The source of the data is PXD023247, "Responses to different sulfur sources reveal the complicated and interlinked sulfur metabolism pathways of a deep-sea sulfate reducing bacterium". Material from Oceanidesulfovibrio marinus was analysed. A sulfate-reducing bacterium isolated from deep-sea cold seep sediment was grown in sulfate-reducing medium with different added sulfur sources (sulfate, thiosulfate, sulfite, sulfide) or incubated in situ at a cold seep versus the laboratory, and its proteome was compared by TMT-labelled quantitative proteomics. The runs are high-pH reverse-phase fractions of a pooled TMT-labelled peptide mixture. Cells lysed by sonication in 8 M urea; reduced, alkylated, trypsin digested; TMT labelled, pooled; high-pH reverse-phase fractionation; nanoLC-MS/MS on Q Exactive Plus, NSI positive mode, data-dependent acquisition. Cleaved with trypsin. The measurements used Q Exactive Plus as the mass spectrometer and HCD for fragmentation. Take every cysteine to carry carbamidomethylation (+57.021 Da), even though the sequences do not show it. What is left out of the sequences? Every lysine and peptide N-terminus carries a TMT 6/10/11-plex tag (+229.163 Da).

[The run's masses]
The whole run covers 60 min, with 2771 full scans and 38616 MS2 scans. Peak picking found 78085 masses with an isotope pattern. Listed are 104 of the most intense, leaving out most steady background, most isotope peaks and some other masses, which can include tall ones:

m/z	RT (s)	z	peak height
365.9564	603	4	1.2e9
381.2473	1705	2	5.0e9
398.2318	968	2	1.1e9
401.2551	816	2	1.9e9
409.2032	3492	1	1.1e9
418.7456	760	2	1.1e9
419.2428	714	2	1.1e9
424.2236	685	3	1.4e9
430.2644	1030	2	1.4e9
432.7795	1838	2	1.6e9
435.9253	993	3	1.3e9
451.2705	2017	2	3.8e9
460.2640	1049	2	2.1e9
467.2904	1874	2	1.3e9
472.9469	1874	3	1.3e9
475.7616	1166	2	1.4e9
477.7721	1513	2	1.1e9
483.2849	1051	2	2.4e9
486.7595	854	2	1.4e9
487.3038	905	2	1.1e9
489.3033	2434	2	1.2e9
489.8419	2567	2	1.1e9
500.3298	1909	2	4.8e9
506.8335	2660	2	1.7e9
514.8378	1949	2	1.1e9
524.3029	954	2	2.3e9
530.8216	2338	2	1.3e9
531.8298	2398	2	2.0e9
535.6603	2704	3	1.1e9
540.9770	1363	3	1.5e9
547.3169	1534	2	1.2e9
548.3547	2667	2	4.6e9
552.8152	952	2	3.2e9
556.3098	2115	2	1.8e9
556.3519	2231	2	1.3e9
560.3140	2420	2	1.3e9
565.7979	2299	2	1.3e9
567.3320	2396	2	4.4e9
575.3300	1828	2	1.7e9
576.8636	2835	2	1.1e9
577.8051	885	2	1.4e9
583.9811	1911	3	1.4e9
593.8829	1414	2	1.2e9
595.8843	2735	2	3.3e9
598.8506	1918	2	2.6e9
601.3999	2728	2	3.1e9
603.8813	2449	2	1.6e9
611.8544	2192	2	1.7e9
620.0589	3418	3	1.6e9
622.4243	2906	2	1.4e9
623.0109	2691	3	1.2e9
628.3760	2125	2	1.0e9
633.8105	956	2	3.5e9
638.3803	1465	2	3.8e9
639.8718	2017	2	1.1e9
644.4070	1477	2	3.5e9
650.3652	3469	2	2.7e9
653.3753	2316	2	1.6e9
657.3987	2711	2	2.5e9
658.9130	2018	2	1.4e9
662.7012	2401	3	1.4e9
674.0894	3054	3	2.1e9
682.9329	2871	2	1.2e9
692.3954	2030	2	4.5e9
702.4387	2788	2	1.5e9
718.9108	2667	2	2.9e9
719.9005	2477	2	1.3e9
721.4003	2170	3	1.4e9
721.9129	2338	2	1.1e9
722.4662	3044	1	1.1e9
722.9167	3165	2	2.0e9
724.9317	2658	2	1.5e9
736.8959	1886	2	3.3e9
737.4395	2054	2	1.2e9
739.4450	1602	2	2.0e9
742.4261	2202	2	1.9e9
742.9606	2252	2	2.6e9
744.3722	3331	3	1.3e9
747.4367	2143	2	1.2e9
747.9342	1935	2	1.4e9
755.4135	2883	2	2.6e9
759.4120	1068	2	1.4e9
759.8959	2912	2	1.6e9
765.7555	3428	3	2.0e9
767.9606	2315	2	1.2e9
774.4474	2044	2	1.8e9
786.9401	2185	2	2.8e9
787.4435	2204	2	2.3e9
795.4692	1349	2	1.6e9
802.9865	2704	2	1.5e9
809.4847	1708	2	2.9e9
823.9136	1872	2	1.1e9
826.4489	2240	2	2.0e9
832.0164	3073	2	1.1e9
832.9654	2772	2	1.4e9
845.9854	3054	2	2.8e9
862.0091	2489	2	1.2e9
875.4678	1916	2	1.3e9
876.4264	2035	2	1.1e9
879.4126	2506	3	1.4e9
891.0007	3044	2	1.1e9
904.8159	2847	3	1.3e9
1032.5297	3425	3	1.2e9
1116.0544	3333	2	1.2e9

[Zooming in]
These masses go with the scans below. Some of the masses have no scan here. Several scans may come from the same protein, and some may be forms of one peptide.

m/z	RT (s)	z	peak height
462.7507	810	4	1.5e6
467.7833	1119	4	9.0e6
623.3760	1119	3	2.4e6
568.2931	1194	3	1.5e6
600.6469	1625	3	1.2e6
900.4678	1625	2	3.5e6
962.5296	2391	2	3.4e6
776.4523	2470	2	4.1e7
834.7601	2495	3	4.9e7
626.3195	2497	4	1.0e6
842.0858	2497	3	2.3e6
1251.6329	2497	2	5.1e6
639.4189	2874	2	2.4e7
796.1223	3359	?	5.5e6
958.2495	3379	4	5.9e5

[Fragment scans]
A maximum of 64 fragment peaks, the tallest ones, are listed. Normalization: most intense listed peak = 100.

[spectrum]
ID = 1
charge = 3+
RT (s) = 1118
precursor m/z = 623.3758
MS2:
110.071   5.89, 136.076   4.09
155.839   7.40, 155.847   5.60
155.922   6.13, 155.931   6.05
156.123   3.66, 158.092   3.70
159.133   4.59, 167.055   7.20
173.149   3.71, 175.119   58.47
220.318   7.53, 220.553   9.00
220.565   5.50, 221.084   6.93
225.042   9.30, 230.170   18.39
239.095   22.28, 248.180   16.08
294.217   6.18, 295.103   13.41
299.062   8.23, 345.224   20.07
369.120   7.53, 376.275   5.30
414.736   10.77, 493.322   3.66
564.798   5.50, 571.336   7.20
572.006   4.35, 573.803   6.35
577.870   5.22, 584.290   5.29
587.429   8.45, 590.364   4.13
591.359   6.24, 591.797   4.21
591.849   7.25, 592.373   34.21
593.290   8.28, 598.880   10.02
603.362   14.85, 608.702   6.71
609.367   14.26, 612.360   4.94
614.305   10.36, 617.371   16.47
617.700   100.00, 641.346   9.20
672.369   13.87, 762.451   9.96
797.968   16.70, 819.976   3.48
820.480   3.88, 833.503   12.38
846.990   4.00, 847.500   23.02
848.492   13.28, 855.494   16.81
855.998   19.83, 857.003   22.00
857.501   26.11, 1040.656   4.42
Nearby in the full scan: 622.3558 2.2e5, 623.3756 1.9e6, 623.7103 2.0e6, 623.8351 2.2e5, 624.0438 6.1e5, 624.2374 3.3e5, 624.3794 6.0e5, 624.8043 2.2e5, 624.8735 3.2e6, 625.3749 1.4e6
Peak identities:
* 175.119 = y1
* 345.224 = y3
* 672.369 = y6
* 414.736 = y7++
* 641.346 = y11++
* 587.429 = b1
* 294.217 = b1++
* 1040.656 = b5
* 598.880 = b6++
* 762.451 = b9++
* 797.968 = b10++
* 847.500 = b11++
* 158.092 = y1-NH3
* 590.364 = b6-NH3++
* 617.371 = precursor-H2O+++
* 617.700 = precursor-NH3+++
* 230.170 = intact tag
Call: KPNLERPTEAVR, 0.99

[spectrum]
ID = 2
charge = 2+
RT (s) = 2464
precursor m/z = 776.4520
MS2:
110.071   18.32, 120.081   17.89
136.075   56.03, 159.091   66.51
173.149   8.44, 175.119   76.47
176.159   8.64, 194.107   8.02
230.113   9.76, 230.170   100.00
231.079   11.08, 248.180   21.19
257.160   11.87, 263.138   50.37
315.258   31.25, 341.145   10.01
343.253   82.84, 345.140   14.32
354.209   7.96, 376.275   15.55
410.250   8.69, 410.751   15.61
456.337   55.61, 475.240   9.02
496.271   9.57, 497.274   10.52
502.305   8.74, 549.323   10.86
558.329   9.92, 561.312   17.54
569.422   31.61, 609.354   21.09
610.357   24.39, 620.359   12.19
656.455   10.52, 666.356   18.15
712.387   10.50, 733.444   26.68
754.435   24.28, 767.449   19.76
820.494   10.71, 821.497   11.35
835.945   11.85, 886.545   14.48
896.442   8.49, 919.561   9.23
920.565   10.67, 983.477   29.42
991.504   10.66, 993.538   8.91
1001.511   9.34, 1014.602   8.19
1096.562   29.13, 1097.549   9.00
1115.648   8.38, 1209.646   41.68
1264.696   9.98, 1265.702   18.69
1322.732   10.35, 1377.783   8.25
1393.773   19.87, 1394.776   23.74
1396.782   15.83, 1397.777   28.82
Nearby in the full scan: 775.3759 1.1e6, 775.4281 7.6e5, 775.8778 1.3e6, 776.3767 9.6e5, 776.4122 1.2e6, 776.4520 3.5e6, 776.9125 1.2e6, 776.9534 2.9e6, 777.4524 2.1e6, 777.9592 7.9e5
Peak identities:
* 175.119 = y1
* 666.356 = y5
* 896.442 = y7
* 983.477 = y8
* 1096.562 = y9
* 1209.646 = y10
* 343.253 = b1
* 456.337 = b2
* 569.422 = b3
* 656.455 = b4
* 886.545 = b6
* 1014.602 = b7
* 1115.648 = b8
* 1377.783 = b10
* 257.160 = y2-NH3
* 315.258 = a1
* 767.449 = precursor-H2O++
* 230.113 = QT internal
* 263.138 = YV internal
* 136.075 = immonium Y
* 230.170 = intact tag
Call: LLLSTEQTYVR, 0.99

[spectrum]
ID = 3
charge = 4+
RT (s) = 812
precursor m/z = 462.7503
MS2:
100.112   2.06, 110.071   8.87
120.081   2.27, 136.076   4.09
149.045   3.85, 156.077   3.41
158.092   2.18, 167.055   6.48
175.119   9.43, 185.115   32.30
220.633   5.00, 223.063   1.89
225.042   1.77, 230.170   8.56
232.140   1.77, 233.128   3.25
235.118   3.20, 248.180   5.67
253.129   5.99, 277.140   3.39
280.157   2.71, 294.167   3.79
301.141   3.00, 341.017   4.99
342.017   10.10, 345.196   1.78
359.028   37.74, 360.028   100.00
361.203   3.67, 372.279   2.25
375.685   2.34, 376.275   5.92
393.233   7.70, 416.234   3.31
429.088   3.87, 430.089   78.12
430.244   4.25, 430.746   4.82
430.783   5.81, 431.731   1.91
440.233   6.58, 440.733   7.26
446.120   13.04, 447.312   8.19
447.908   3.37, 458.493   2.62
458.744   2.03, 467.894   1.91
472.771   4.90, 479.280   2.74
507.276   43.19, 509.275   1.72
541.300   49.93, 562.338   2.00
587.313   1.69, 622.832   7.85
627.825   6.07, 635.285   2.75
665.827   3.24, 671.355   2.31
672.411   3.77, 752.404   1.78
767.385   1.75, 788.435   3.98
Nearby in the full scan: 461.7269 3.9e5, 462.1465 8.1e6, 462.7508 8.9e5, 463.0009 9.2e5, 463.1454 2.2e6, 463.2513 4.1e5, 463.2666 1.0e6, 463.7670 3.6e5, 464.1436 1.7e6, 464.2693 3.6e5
Peak identities:
* 376.275 = y1
* 447.312 = y2
* 562.338 = y3
* 788.435 = y5
* 472.771 = y6++
* 541.300 = y7++
* 361.203 = y7+++
* 622.832 = y8++
* 671.355 = y9++
* 447.908 = y9+++
* 393.233 = b1
* 507.276 = b2
* 767.385 = b4
* 467.894 = b9+++
* 479.280 = a2
* 458.493 = precursor-NH3++++
* 110.071 = immonium H
* 136.076 = immonium Y
* 230.170 = intact tag
* 458.744 = precursor-NH3++++ isotope
Call: YNPYHRPEDAK, 0.99

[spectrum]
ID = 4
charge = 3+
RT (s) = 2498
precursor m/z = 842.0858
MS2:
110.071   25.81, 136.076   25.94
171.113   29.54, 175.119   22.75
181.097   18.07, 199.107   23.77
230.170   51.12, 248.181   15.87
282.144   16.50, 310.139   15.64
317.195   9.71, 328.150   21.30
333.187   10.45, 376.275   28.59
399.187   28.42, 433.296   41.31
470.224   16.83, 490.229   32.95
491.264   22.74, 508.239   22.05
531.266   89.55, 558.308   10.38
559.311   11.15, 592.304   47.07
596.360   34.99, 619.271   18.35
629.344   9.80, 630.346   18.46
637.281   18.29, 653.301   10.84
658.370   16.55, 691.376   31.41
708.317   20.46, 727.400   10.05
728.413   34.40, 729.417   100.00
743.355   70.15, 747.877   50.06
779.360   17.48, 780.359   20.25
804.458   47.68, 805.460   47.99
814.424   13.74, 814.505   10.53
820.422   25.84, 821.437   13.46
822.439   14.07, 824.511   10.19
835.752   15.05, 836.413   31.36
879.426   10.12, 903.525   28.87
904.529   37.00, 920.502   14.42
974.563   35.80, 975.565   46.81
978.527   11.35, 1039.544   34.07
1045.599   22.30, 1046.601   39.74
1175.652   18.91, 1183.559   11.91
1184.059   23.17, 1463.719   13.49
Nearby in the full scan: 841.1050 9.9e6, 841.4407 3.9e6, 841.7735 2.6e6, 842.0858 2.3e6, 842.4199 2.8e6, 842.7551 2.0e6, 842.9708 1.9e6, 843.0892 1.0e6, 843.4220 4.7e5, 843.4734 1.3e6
Peak identities:
* 376.275 = y1
* 433.296 = y2
* 596.360 = y3
* 727.400 = y4
* 1039.544 = y7
* 653.301 = y9++
* 658.370 = b4
* 821.437 = b5
* 920.502 = b6
* 836.413 = precursor-NH3+++
* 136.076 = immonium Y
* 230.170 = intact tag
* 822.439 = b5 isotope
Call: SLNNYVGIEEDPTNMYGK, carrying a sodium ion in place of a proton (+21.982 Da) at an undetermined site, 0.90

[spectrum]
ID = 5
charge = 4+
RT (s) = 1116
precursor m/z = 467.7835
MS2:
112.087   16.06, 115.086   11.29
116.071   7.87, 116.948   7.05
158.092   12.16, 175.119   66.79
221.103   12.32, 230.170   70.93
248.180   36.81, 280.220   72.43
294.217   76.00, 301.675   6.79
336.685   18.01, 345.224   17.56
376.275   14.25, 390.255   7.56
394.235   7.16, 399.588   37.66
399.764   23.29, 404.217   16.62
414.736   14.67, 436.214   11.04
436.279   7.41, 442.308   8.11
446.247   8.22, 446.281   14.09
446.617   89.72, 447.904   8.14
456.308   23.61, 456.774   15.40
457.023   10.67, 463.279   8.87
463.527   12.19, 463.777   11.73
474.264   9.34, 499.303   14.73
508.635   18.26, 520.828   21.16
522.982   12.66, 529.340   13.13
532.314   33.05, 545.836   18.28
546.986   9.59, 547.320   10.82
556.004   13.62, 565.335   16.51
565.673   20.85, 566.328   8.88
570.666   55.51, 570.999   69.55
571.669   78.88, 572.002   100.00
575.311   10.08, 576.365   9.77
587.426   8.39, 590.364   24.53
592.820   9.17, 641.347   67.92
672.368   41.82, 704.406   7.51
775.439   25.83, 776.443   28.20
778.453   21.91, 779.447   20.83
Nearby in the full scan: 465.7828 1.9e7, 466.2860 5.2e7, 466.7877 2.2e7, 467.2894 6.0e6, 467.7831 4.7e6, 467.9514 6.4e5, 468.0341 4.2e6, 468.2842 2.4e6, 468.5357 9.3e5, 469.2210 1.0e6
Same neutral mass as scan 1, at another charge and at about the same time. The peaks in common include scan 1's b1, b1++, y1, y3, y6, y7++ and y11++.
Peak identities:
* 175.119 = y1
* 345.224 = y3
* 474.264 = y4
* 575.311 = y5
* 672.368 = y6
* 336.685 = y6++
* 414.736 = y7++
* 592.820 = y10++
* 641.347 = y11++
* 587.426 = b1
* 294.217 = b1++
* 399.764 = b3++
* 456.308 = b4++
* 520.828 = b5++
* 399.588 = b6+++
* 508.635 = b9+++
* 532.314 = b10+++
* 565.335 = b11+++
* 158.092 = y1-NH3
* 590.364 = b6-NH3++
* 463.279 = precursor-H2O++++
* 463.527 = precursor-NH3++++
* 112.087 = immonium R-NH3
* 230.170 = intact tag
* 463.777 = precursor-NH3++++ isotope
* 565.673 = b11+++ isotope
Call: KPNLERPTEAVR, 0.99

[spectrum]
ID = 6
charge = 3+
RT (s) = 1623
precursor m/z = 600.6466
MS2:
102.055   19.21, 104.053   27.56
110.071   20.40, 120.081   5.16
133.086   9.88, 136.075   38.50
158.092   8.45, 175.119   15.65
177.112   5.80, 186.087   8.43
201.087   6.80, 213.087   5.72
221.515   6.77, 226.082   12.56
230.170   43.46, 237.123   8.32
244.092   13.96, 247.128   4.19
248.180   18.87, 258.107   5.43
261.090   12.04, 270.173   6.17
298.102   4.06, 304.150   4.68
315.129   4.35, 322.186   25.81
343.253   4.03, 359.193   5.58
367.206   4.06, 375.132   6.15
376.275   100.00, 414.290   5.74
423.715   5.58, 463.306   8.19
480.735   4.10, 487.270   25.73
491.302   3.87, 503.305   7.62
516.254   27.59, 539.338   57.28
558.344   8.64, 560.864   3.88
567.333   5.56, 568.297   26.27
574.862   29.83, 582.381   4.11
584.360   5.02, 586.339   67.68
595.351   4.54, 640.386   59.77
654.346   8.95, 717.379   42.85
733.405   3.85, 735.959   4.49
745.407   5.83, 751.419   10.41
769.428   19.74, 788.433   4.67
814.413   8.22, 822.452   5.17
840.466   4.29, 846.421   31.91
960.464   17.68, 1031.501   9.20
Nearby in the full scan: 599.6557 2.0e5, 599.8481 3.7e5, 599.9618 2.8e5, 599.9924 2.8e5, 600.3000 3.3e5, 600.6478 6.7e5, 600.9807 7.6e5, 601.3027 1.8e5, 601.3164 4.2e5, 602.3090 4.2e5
Peak identities:
* 376.275 = y1
* 539.338 = y2
* 270.173 = y2++
* 640.386 = y3
* 769.428 = y4
* 840.466 = y5
* 487.270 = b2
* 586.339 = b3
* 717.379 = b4
* 846.421 = b5
* 960.464 = b6
* 1031.501 = b7
* 751.419 = y4-H2O
* 822.452 = y5-H2O
* 558.344 = a3
* 158.092 = NA-CO internal
* 186.087 = NA internal
* 201.087 = AE internal
* 226.082 = EN-H2O internal
* 244.092 = EN internal
* 261.090 = ME internal
* 315.129 = ENA internal
* 375.132 = MEN internal
* 102.055 = immonium E
* 104.053 = immonium M
* 136.075 = immonium Y
* 230.170 = intact tag
Call: EQVMENAETYK, 0.99

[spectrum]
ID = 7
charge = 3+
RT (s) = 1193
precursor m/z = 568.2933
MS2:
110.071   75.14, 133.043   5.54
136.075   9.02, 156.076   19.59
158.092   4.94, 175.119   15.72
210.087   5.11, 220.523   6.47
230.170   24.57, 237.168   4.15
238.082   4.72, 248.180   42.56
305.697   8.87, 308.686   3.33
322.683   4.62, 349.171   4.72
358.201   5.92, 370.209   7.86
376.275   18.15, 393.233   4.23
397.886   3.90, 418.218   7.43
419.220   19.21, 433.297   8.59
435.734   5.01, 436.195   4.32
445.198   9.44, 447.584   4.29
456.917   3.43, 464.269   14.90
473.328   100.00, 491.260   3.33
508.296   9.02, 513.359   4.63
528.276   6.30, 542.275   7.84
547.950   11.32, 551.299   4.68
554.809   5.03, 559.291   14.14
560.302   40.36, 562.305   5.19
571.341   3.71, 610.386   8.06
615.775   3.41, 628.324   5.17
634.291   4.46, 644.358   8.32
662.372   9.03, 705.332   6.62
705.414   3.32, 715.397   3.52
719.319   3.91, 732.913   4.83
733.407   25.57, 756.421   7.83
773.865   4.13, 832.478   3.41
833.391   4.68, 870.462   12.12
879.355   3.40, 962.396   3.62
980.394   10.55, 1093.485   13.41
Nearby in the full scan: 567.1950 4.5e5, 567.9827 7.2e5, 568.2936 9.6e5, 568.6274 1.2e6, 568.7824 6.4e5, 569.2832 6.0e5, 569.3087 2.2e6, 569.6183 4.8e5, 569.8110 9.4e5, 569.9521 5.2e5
Peak identities:
* 376.275 = y1
* 473.328 = y2
* 237.168 = y2++
* 610.386 = y3
* 305.697 = y3++
* 559.291 = b3
* 719.319 = b4
* 879.355 = b5
* 980.394 = b6
* 1093.485 = b7
* 615.775 = b8++
* 962.396 = b6-H2O
* 110.071 = immonium H
* 133.043 = immonium C(cam)
* 230.170 = intact tag
Call: DVDCCTLHPK, 0.99

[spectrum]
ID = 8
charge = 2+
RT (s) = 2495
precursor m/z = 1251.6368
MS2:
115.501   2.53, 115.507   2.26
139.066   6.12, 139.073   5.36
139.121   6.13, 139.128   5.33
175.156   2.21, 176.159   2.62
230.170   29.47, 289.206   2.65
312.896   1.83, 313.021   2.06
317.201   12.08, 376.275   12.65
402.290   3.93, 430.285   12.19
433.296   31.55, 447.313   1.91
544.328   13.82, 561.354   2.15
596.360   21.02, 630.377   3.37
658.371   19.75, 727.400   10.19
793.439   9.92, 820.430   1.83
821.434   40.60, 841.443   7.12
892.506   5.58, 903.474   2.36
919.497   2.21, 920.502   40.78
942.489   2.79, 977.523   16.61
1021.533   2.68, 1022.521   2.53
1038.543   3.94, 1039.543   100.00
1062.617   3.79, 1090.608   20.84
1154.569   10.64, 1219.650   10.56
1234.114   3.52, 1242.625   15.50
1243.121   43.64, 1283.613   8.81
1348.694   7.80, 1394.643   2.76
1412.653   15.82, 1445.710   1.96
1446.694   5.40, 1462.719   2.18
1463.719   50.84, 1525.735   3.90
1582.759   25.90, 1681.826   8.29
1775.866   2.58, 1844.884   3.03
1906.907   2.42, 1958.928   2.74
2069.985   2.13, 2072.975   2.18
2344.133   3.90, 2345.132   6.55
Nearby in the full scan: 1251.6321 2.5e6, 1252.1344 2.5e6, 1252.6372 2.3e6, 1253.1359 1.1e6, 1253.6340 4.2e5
Compared with scan 4, the neutral mass is about 21.98 Da lighter. The peaks in common include that scan's b4, b5, b6, y1, y2, y3, y4 and y7.
Peak identities:
* 376.275 = y1
* 433.296 = y2
* 596.360 = y3
* 727.400 = y4
* 841.443 = y5
* 942.489 = y6
* 1039.543 = y7
* 1154.569 = y8
* 1283.613 = y9
* 1412.653 = y10
* 1525.735 = y11
* 1582.759 = y12
* 1681.826 = y13
* 1844.884 = y14
* 1958.928 = y15
* 2072.975 = y16
* 317.201 = b1
* 430.285 = b2
* 544.328 = b3
* 658.371 = b4
* 821.434 = b5
* 920.502 = b6
* 977.523 = b7
* 1090.608 = b8
* 1219.650 = b9
* 1348.694 = b10
* 1463.719 = b11
* 1775.866 = b14
* 1906.907 = b15
* 1021.533 = y7-H2O
* 1022.521 = y7-NH3
* 1394.643 = y10-H2O
* 903.474 = b6-NH3
* 1445.710 = b11-H2O
* 1446.694 = b11-NH3
* 289.206 = a1
* 402.290 = a2
* 630.377 = a4
* 793.439 = a5
* 892.506 = a6
* 1062.617 = a8
* 1242.625 = precursor-H2O++
* 1243.121 = precursor-NH3++
* 230.170 = intact tag
Call: SLNNYVGIEEDPTNMYGK, 0.99

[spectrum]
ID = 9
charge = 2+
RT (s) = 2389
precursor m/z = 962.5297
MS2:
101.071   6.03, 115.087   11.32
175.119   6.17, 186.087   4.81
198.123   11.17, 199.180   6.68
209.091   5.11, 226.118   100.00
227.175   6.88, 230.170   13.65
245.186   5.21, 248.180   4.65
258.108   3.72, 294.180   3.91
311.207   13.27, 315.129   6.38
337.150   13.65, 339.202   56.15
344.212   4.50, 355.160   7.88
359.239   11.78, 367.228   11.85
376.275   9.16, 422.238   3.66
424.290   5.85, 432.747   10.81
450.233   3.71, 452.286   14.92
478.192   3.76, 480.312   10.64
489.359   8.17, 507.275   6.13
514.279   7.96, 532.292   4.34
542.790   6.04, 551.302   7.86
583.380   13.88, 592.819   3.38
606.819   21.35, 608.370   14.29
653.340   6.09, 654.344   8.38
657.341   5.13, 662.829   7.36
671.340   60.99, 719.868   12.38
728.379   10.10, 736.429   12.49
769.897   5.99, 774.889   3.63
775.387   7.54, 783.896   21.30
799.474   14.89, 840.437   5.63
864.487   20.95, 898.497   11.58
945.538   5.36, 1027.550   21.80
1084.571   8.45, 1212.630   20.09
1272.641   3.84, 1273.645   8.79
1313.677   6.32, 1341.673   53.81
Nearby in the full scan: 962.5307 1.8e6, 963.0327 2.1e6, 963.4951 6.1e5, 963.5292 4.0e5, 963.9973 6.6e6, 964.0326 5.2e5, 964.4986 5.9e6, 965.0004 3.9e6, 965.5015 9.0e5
Peak identities:
* 245.186 = y2
* 583.380 = y5
* 367.228 = b1
* 480.312 = b2
* 608.370 = b3
* 736.429 = b4
* 864.487 = b5
* 1027.550 = b6
* 1084.571 = b7
* 542.790 = b7++
* 1212.630 = b8
* 606.819 = b8++
* 1341.673 = b9
* 671.340 = b9++
* 719.868 = b10++
* 783.896 = b11++
* 840.437 = b12++
* 227.175 = y2-H2O
* 662.829 = b9-NH3++
* 774.889 = b11-H2O++
* 775.387 = b11-NH3++
* 1313.677 = a9
* 186.087 = GQ internal
* 198.123 = PQ-CO internal
* 226.118 = PQ internal
* 258.108 = QE internal
* 315.129 = GQE internal
* 337.150 = QEP-H2O internal
* 339.202 = PQI internal
* 355.160 = QEP internal
* 452.286 = PQII internal
* 478.192 = YGQE internal
* 101.071 = immonium Q
* 230.170 = intact tag
Call: HLQQQYGQEPQIIL, 0.99

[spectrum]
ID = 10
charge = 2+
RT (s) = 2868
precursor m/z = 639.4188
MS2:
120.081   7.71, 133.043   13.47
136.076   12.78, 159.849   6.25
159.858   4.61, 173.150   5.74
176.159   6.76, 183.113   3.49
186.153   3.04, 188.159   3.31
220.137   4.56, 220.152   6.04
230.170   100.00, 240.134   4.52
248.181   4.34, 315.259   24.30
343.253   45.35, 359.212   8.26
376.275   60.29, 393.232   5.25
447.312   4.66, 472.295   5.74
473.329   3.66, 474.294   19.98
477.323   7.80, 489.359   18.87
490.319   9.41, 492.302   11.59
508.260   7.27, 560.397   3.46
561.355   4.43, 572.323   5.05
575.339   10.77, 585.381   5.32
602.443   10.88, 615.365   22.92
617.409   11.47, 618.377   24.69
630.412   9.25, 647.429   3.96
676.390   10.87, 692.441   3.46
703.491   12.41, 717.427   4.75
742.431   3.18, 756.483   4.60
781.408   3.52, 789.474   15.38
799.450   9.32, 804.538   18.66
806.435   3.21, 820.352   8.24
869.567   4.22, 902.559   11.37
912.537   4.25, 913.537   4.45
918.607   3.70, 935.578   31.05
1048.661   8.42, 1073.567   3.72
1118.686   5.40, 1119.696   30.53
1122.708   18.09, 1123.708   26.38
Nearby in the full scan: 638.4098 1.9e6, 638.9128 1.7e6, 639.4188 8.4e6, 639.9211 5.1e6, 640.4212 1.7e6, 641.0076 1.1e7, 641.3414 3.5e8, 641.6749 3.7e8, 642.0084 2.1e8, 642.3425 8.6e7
Peak identities:
* 376.275 = y1
* 489.359 = y2
* 602.443 = y3
* 703.491 = y4
* 804.538 = y5
* 935.578 = y6
* 343.253 = b1
* 474.294 = b2
* 575.339 = b3
* 676.390 = b4
* 789.474 = b5
* 902.559 = b6
* 315.259 = a1
* 630.412 = precursor-H2O++
* 230.170 = intact tag
Call: IMTTLLK, 0.99

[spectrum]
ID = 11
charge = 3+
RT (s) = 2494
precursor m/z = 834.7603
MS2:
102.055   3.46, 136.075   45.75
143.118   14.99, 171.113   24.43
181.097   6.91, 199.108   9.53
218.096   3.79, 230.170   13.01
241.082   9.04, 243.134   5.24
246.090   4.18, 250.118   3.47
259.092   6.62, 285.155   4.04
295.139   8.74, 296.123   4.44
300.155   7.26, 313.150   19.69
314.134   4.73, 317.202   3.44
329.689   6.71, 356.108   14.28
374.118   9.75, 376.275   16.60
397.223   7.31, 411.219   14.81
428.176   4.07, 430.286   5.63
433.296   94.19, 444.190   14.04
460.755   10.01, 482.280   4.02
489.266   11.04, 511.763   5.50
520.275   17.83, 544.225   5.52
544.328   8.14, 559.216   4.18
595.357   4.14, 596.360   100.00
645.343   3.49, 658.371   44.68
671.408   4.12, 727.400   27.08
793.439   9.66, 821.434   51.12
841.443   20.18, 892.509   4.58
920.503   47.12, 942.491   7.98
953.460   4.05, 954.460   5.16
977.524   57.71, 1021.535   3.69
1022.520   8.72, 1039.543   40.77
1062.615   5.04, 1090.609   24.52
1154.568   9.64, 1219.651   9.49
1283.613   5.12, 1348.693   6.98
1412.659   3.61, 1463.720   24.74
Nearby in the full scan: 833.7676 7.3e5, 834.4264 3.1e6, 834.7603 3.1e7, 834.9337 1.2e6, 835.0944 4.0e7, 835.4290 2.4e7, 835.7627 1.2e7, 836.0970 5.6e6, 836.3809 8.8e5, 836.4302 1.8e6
Same neutral mass as scan 8, in a different charge state and at about the same time. Recurring here: scan 8's y3, y4, y5, y6, y7, y8, y9 and y10.
Peak identities:
* 376.275 = y1
* 433.296 = y2
* 596.360 = y3
* 727.400 = y4
* 841.443 = y5
* 942.491 = y6
* 1039.543 = y7
* 520.275 = y7++
* 1154.568 = y8
* 1283.613 = y9
* 1412.659 = y10
* 317.202 = b1
* 430.286 = b2
* 544.328 = b3
* 658.371 = b4
* 821.434 = b5
* 920.503 = b6
* 977.524 = b7
* 1090.609 = b8
* 1219.651 = b9
* 1348.693 = b10
* 1463.720 = b11
* 1021.535 = y7-H2O
* 1022.520 = y7-NH3
* 511.763 = y7-NH3++
* 793.439 = a5
* 892.509 = a6
* 1062.615 = a8
* 143.118 = GI-CO internal
* 171.113 = GI internal
* 181.097 = PT-H2O internal
* 199.108 = PT internal
* 218.096 = NM-CO internal
* 241.082 = EE-H2O internal
* 243.134 = IE internal
* 246.090 = NM internal
* 259.092 = EE internal
* 295.139 = PTN-H2O internal
* 296.123 = DPT-H2O internal
* 300.155 = GIE internal
* 313.150 = PTN internal
* 314.134 = DPT internal
* 356.108 = EED-H2O internal
* 374.118 = EED internal
* 428.176 = DPTN internal
* 444.190 = PTNM internal
* 102.055 = immonium E
* 136.075 = immonium Y
* 230.170 = intact tag
Call: SLNNYVGIEEDPTNMYGK, 0.99

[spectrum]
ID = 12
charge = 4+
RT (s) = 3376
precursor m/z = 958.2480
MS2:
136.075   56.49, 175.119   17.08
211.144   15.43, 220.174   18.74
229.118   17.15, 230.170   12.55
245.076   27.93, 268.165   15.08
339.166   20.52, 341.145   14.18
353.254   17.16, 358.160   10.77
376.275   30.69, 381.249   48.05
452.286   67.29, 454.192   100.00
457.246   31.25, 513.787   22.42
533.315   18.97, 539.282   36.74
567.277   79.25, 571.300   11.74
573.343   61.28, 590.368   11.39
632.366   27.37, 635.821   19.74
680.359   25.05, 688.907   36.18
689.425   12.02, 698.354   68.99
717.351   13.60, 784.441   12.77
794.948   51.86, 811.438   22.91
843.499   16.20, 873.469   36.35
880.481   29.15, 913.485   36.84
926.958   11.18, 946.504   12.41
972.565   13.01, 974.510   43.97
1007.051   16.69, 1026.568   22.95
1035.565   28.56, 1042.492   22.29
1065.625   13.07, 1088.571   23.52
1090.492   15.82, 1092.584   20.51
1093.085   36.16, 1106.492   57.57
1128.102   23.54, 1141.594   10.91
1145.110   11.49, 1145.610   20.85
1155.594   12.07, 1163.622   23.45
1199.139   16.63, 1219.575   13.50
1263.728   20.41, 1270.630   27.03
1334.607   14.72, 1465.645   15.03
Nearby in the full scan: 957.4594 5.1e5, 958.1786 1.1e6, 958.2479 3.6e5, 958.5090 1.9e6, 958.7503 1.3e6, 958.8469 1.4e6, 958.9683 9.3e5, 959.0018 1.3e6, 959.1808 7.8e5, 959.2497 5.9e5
Peak identities:
* 175.119 = y1
* 972.565 = y9
* 843.499 = y13++
* 1007.051 = y16++
* 1035.565 = y17++
* 1092.584 = y18++
* 1128.102 = y19++
* 1163.622 = y20++
* 1199.139 = y21++
* 573.343 = b3
* 784.441 = b5
* 913.485 = b6
* 1026.568 = b7
* 1141.594 = b8
* 1270.630 = b9
* 571.300 = y5-NH3
* 341.145 = EPN internal
* 358.160 = EID internal
* 136.075 = immonium Y
* 230.170 = intact tag
* 1093.085 = y18++ isotope
Call: TLEPNEIDEYAAANGPDDKDLQGLLTGGWIR, 0.99

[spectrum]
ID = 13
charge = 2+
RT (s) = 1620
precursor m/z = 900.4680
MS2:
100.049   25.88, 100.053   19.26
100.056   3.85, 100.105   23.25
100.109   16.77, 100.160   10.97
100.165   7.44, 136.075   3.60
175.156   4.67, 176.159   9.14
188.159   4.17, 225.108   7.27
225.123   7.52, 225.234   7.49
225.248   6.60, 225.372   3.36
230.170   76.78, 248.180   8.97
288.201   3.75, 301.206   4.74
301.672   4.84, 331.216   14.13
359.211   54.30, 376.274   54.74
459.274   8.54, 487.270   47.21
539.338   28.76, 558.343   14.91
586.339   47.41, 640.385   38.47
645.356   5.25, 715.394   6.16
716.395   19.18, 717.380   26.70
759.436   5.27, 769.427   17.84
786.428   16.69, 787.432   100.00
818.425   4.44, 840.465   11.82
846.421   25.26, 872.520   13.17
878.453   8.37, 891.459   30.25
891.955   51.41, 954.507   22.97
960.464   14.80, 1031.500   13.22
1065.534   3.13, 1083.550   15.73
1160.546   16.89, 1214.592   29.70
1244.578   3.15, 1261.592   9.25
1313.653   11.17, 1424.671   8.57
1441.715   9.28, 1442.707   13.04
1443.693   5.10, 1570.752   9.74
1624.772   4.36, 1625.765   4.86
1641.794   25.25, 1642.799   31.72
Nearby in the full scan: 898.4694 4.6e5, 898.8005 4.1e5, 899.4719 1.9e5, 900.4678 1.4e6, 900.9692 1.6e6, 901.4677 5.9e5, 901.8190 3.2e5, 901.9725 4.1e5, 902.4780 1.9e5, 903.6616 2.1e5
The same neutral mass as scan 6, at another charge and at about the same time. Recurring here: scan 6's b5, b6, b7, y1, y2, y3, y4 and y5.
Peak identities:
* 376.274 = y1
* 539.338 = y2
* 640.385 = y3
* 769.427 = y4
* 840.465 = y5
* 954.507 = y6
* 1083.550 = y7
* 1214.592 = y8
* 1313.653 = y9
* 1441.715 = y10
* 359.211 = b1
* 487.270 = b2
* 586.339 = b3
* 717.380 = b4
* 846.421 = b5
* 960.464 = b6
* 1031.500 = b7
* 1160.546 = b8
* 1261.592 = b9
* 1065.534 = y7-H2O
* 331.216 = a1
* 459.274 = a2
* 558.343 = a3
* 818.425 = a5
* 891.459 = precursor-H2O++
* 891.955 = precursor-NH3++
* 136.075 = immonium Y
* 230.170 = intact tag
* 1442.707 = y10 isotope
Call: EQVMENAETYK, 0.99

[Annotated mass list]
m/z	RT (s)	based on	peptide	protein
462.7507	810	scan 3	YNPYHRPEDAK	Penicillin-binding protein 1A (A0A6P1ZJ69)
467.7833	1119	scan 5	KPNLERPTEAVR	Penicillin-binding protein 1A (A0A6P1ZJ69)
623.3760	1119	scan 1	KPNLERPTEAVR	Penicillin-binding protein 1A (A0A6P1ZJ69)
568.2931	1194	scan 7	DVDCCTLHPK	tyrS
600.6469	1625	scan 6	EQVMENAETYK	tyrS
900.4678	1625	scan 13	EQVMENAETYK	tyrS
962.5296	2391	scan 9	HLQQQYGQEPQIIL	tyrS
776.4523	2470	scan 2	LLLSTEQTYVR	Penicillin-binding protein 1A (A0A6P1ZJ69)
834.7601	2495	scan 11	SLNNYVGIEEDPTNMYGK	tyrS
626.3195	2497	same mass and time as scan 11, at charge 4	SLNNYVGIEEDPTNMYGK	tyrS
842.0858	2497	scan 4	SLNNYVGIEEDPTNMYGK plus a sodium ion in place of a proton (+21.982 Da), site not determined	tyrS
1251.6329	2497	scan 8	SLNNYVGIEEDPTNMYGK	tyrS
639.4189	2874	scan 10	IMTTLLK	Penicillin-binding protein 1A (A0A6P1ZJ69)
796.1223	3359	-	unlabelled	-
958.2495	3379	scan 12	TLEPNEIDEYAAANGPDDKDLQGLLTGGWIR	Penicillin-binding protein 1A (A0A6P1ZJ69)

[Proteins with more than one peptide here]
- Scans 1, 2, 3, 5, 10 and 12: 5 peptides of Penicillin-binding protein 1A (DQK91_03505, A0A6P1ZJ69). These scans cover residues 138-148, 218-228, 347-377, 409-420 and 682-688 of its 831 residues.
- Scans 4, 6, 7, 8, 9, 11 and 13: 4 peptides of Tyrosine--tRNA ligase (tyrS, A0A6P1ZFN9). These scans cover residues 88-98, 193-206, 223-240 and 270-279 of its 391 residues.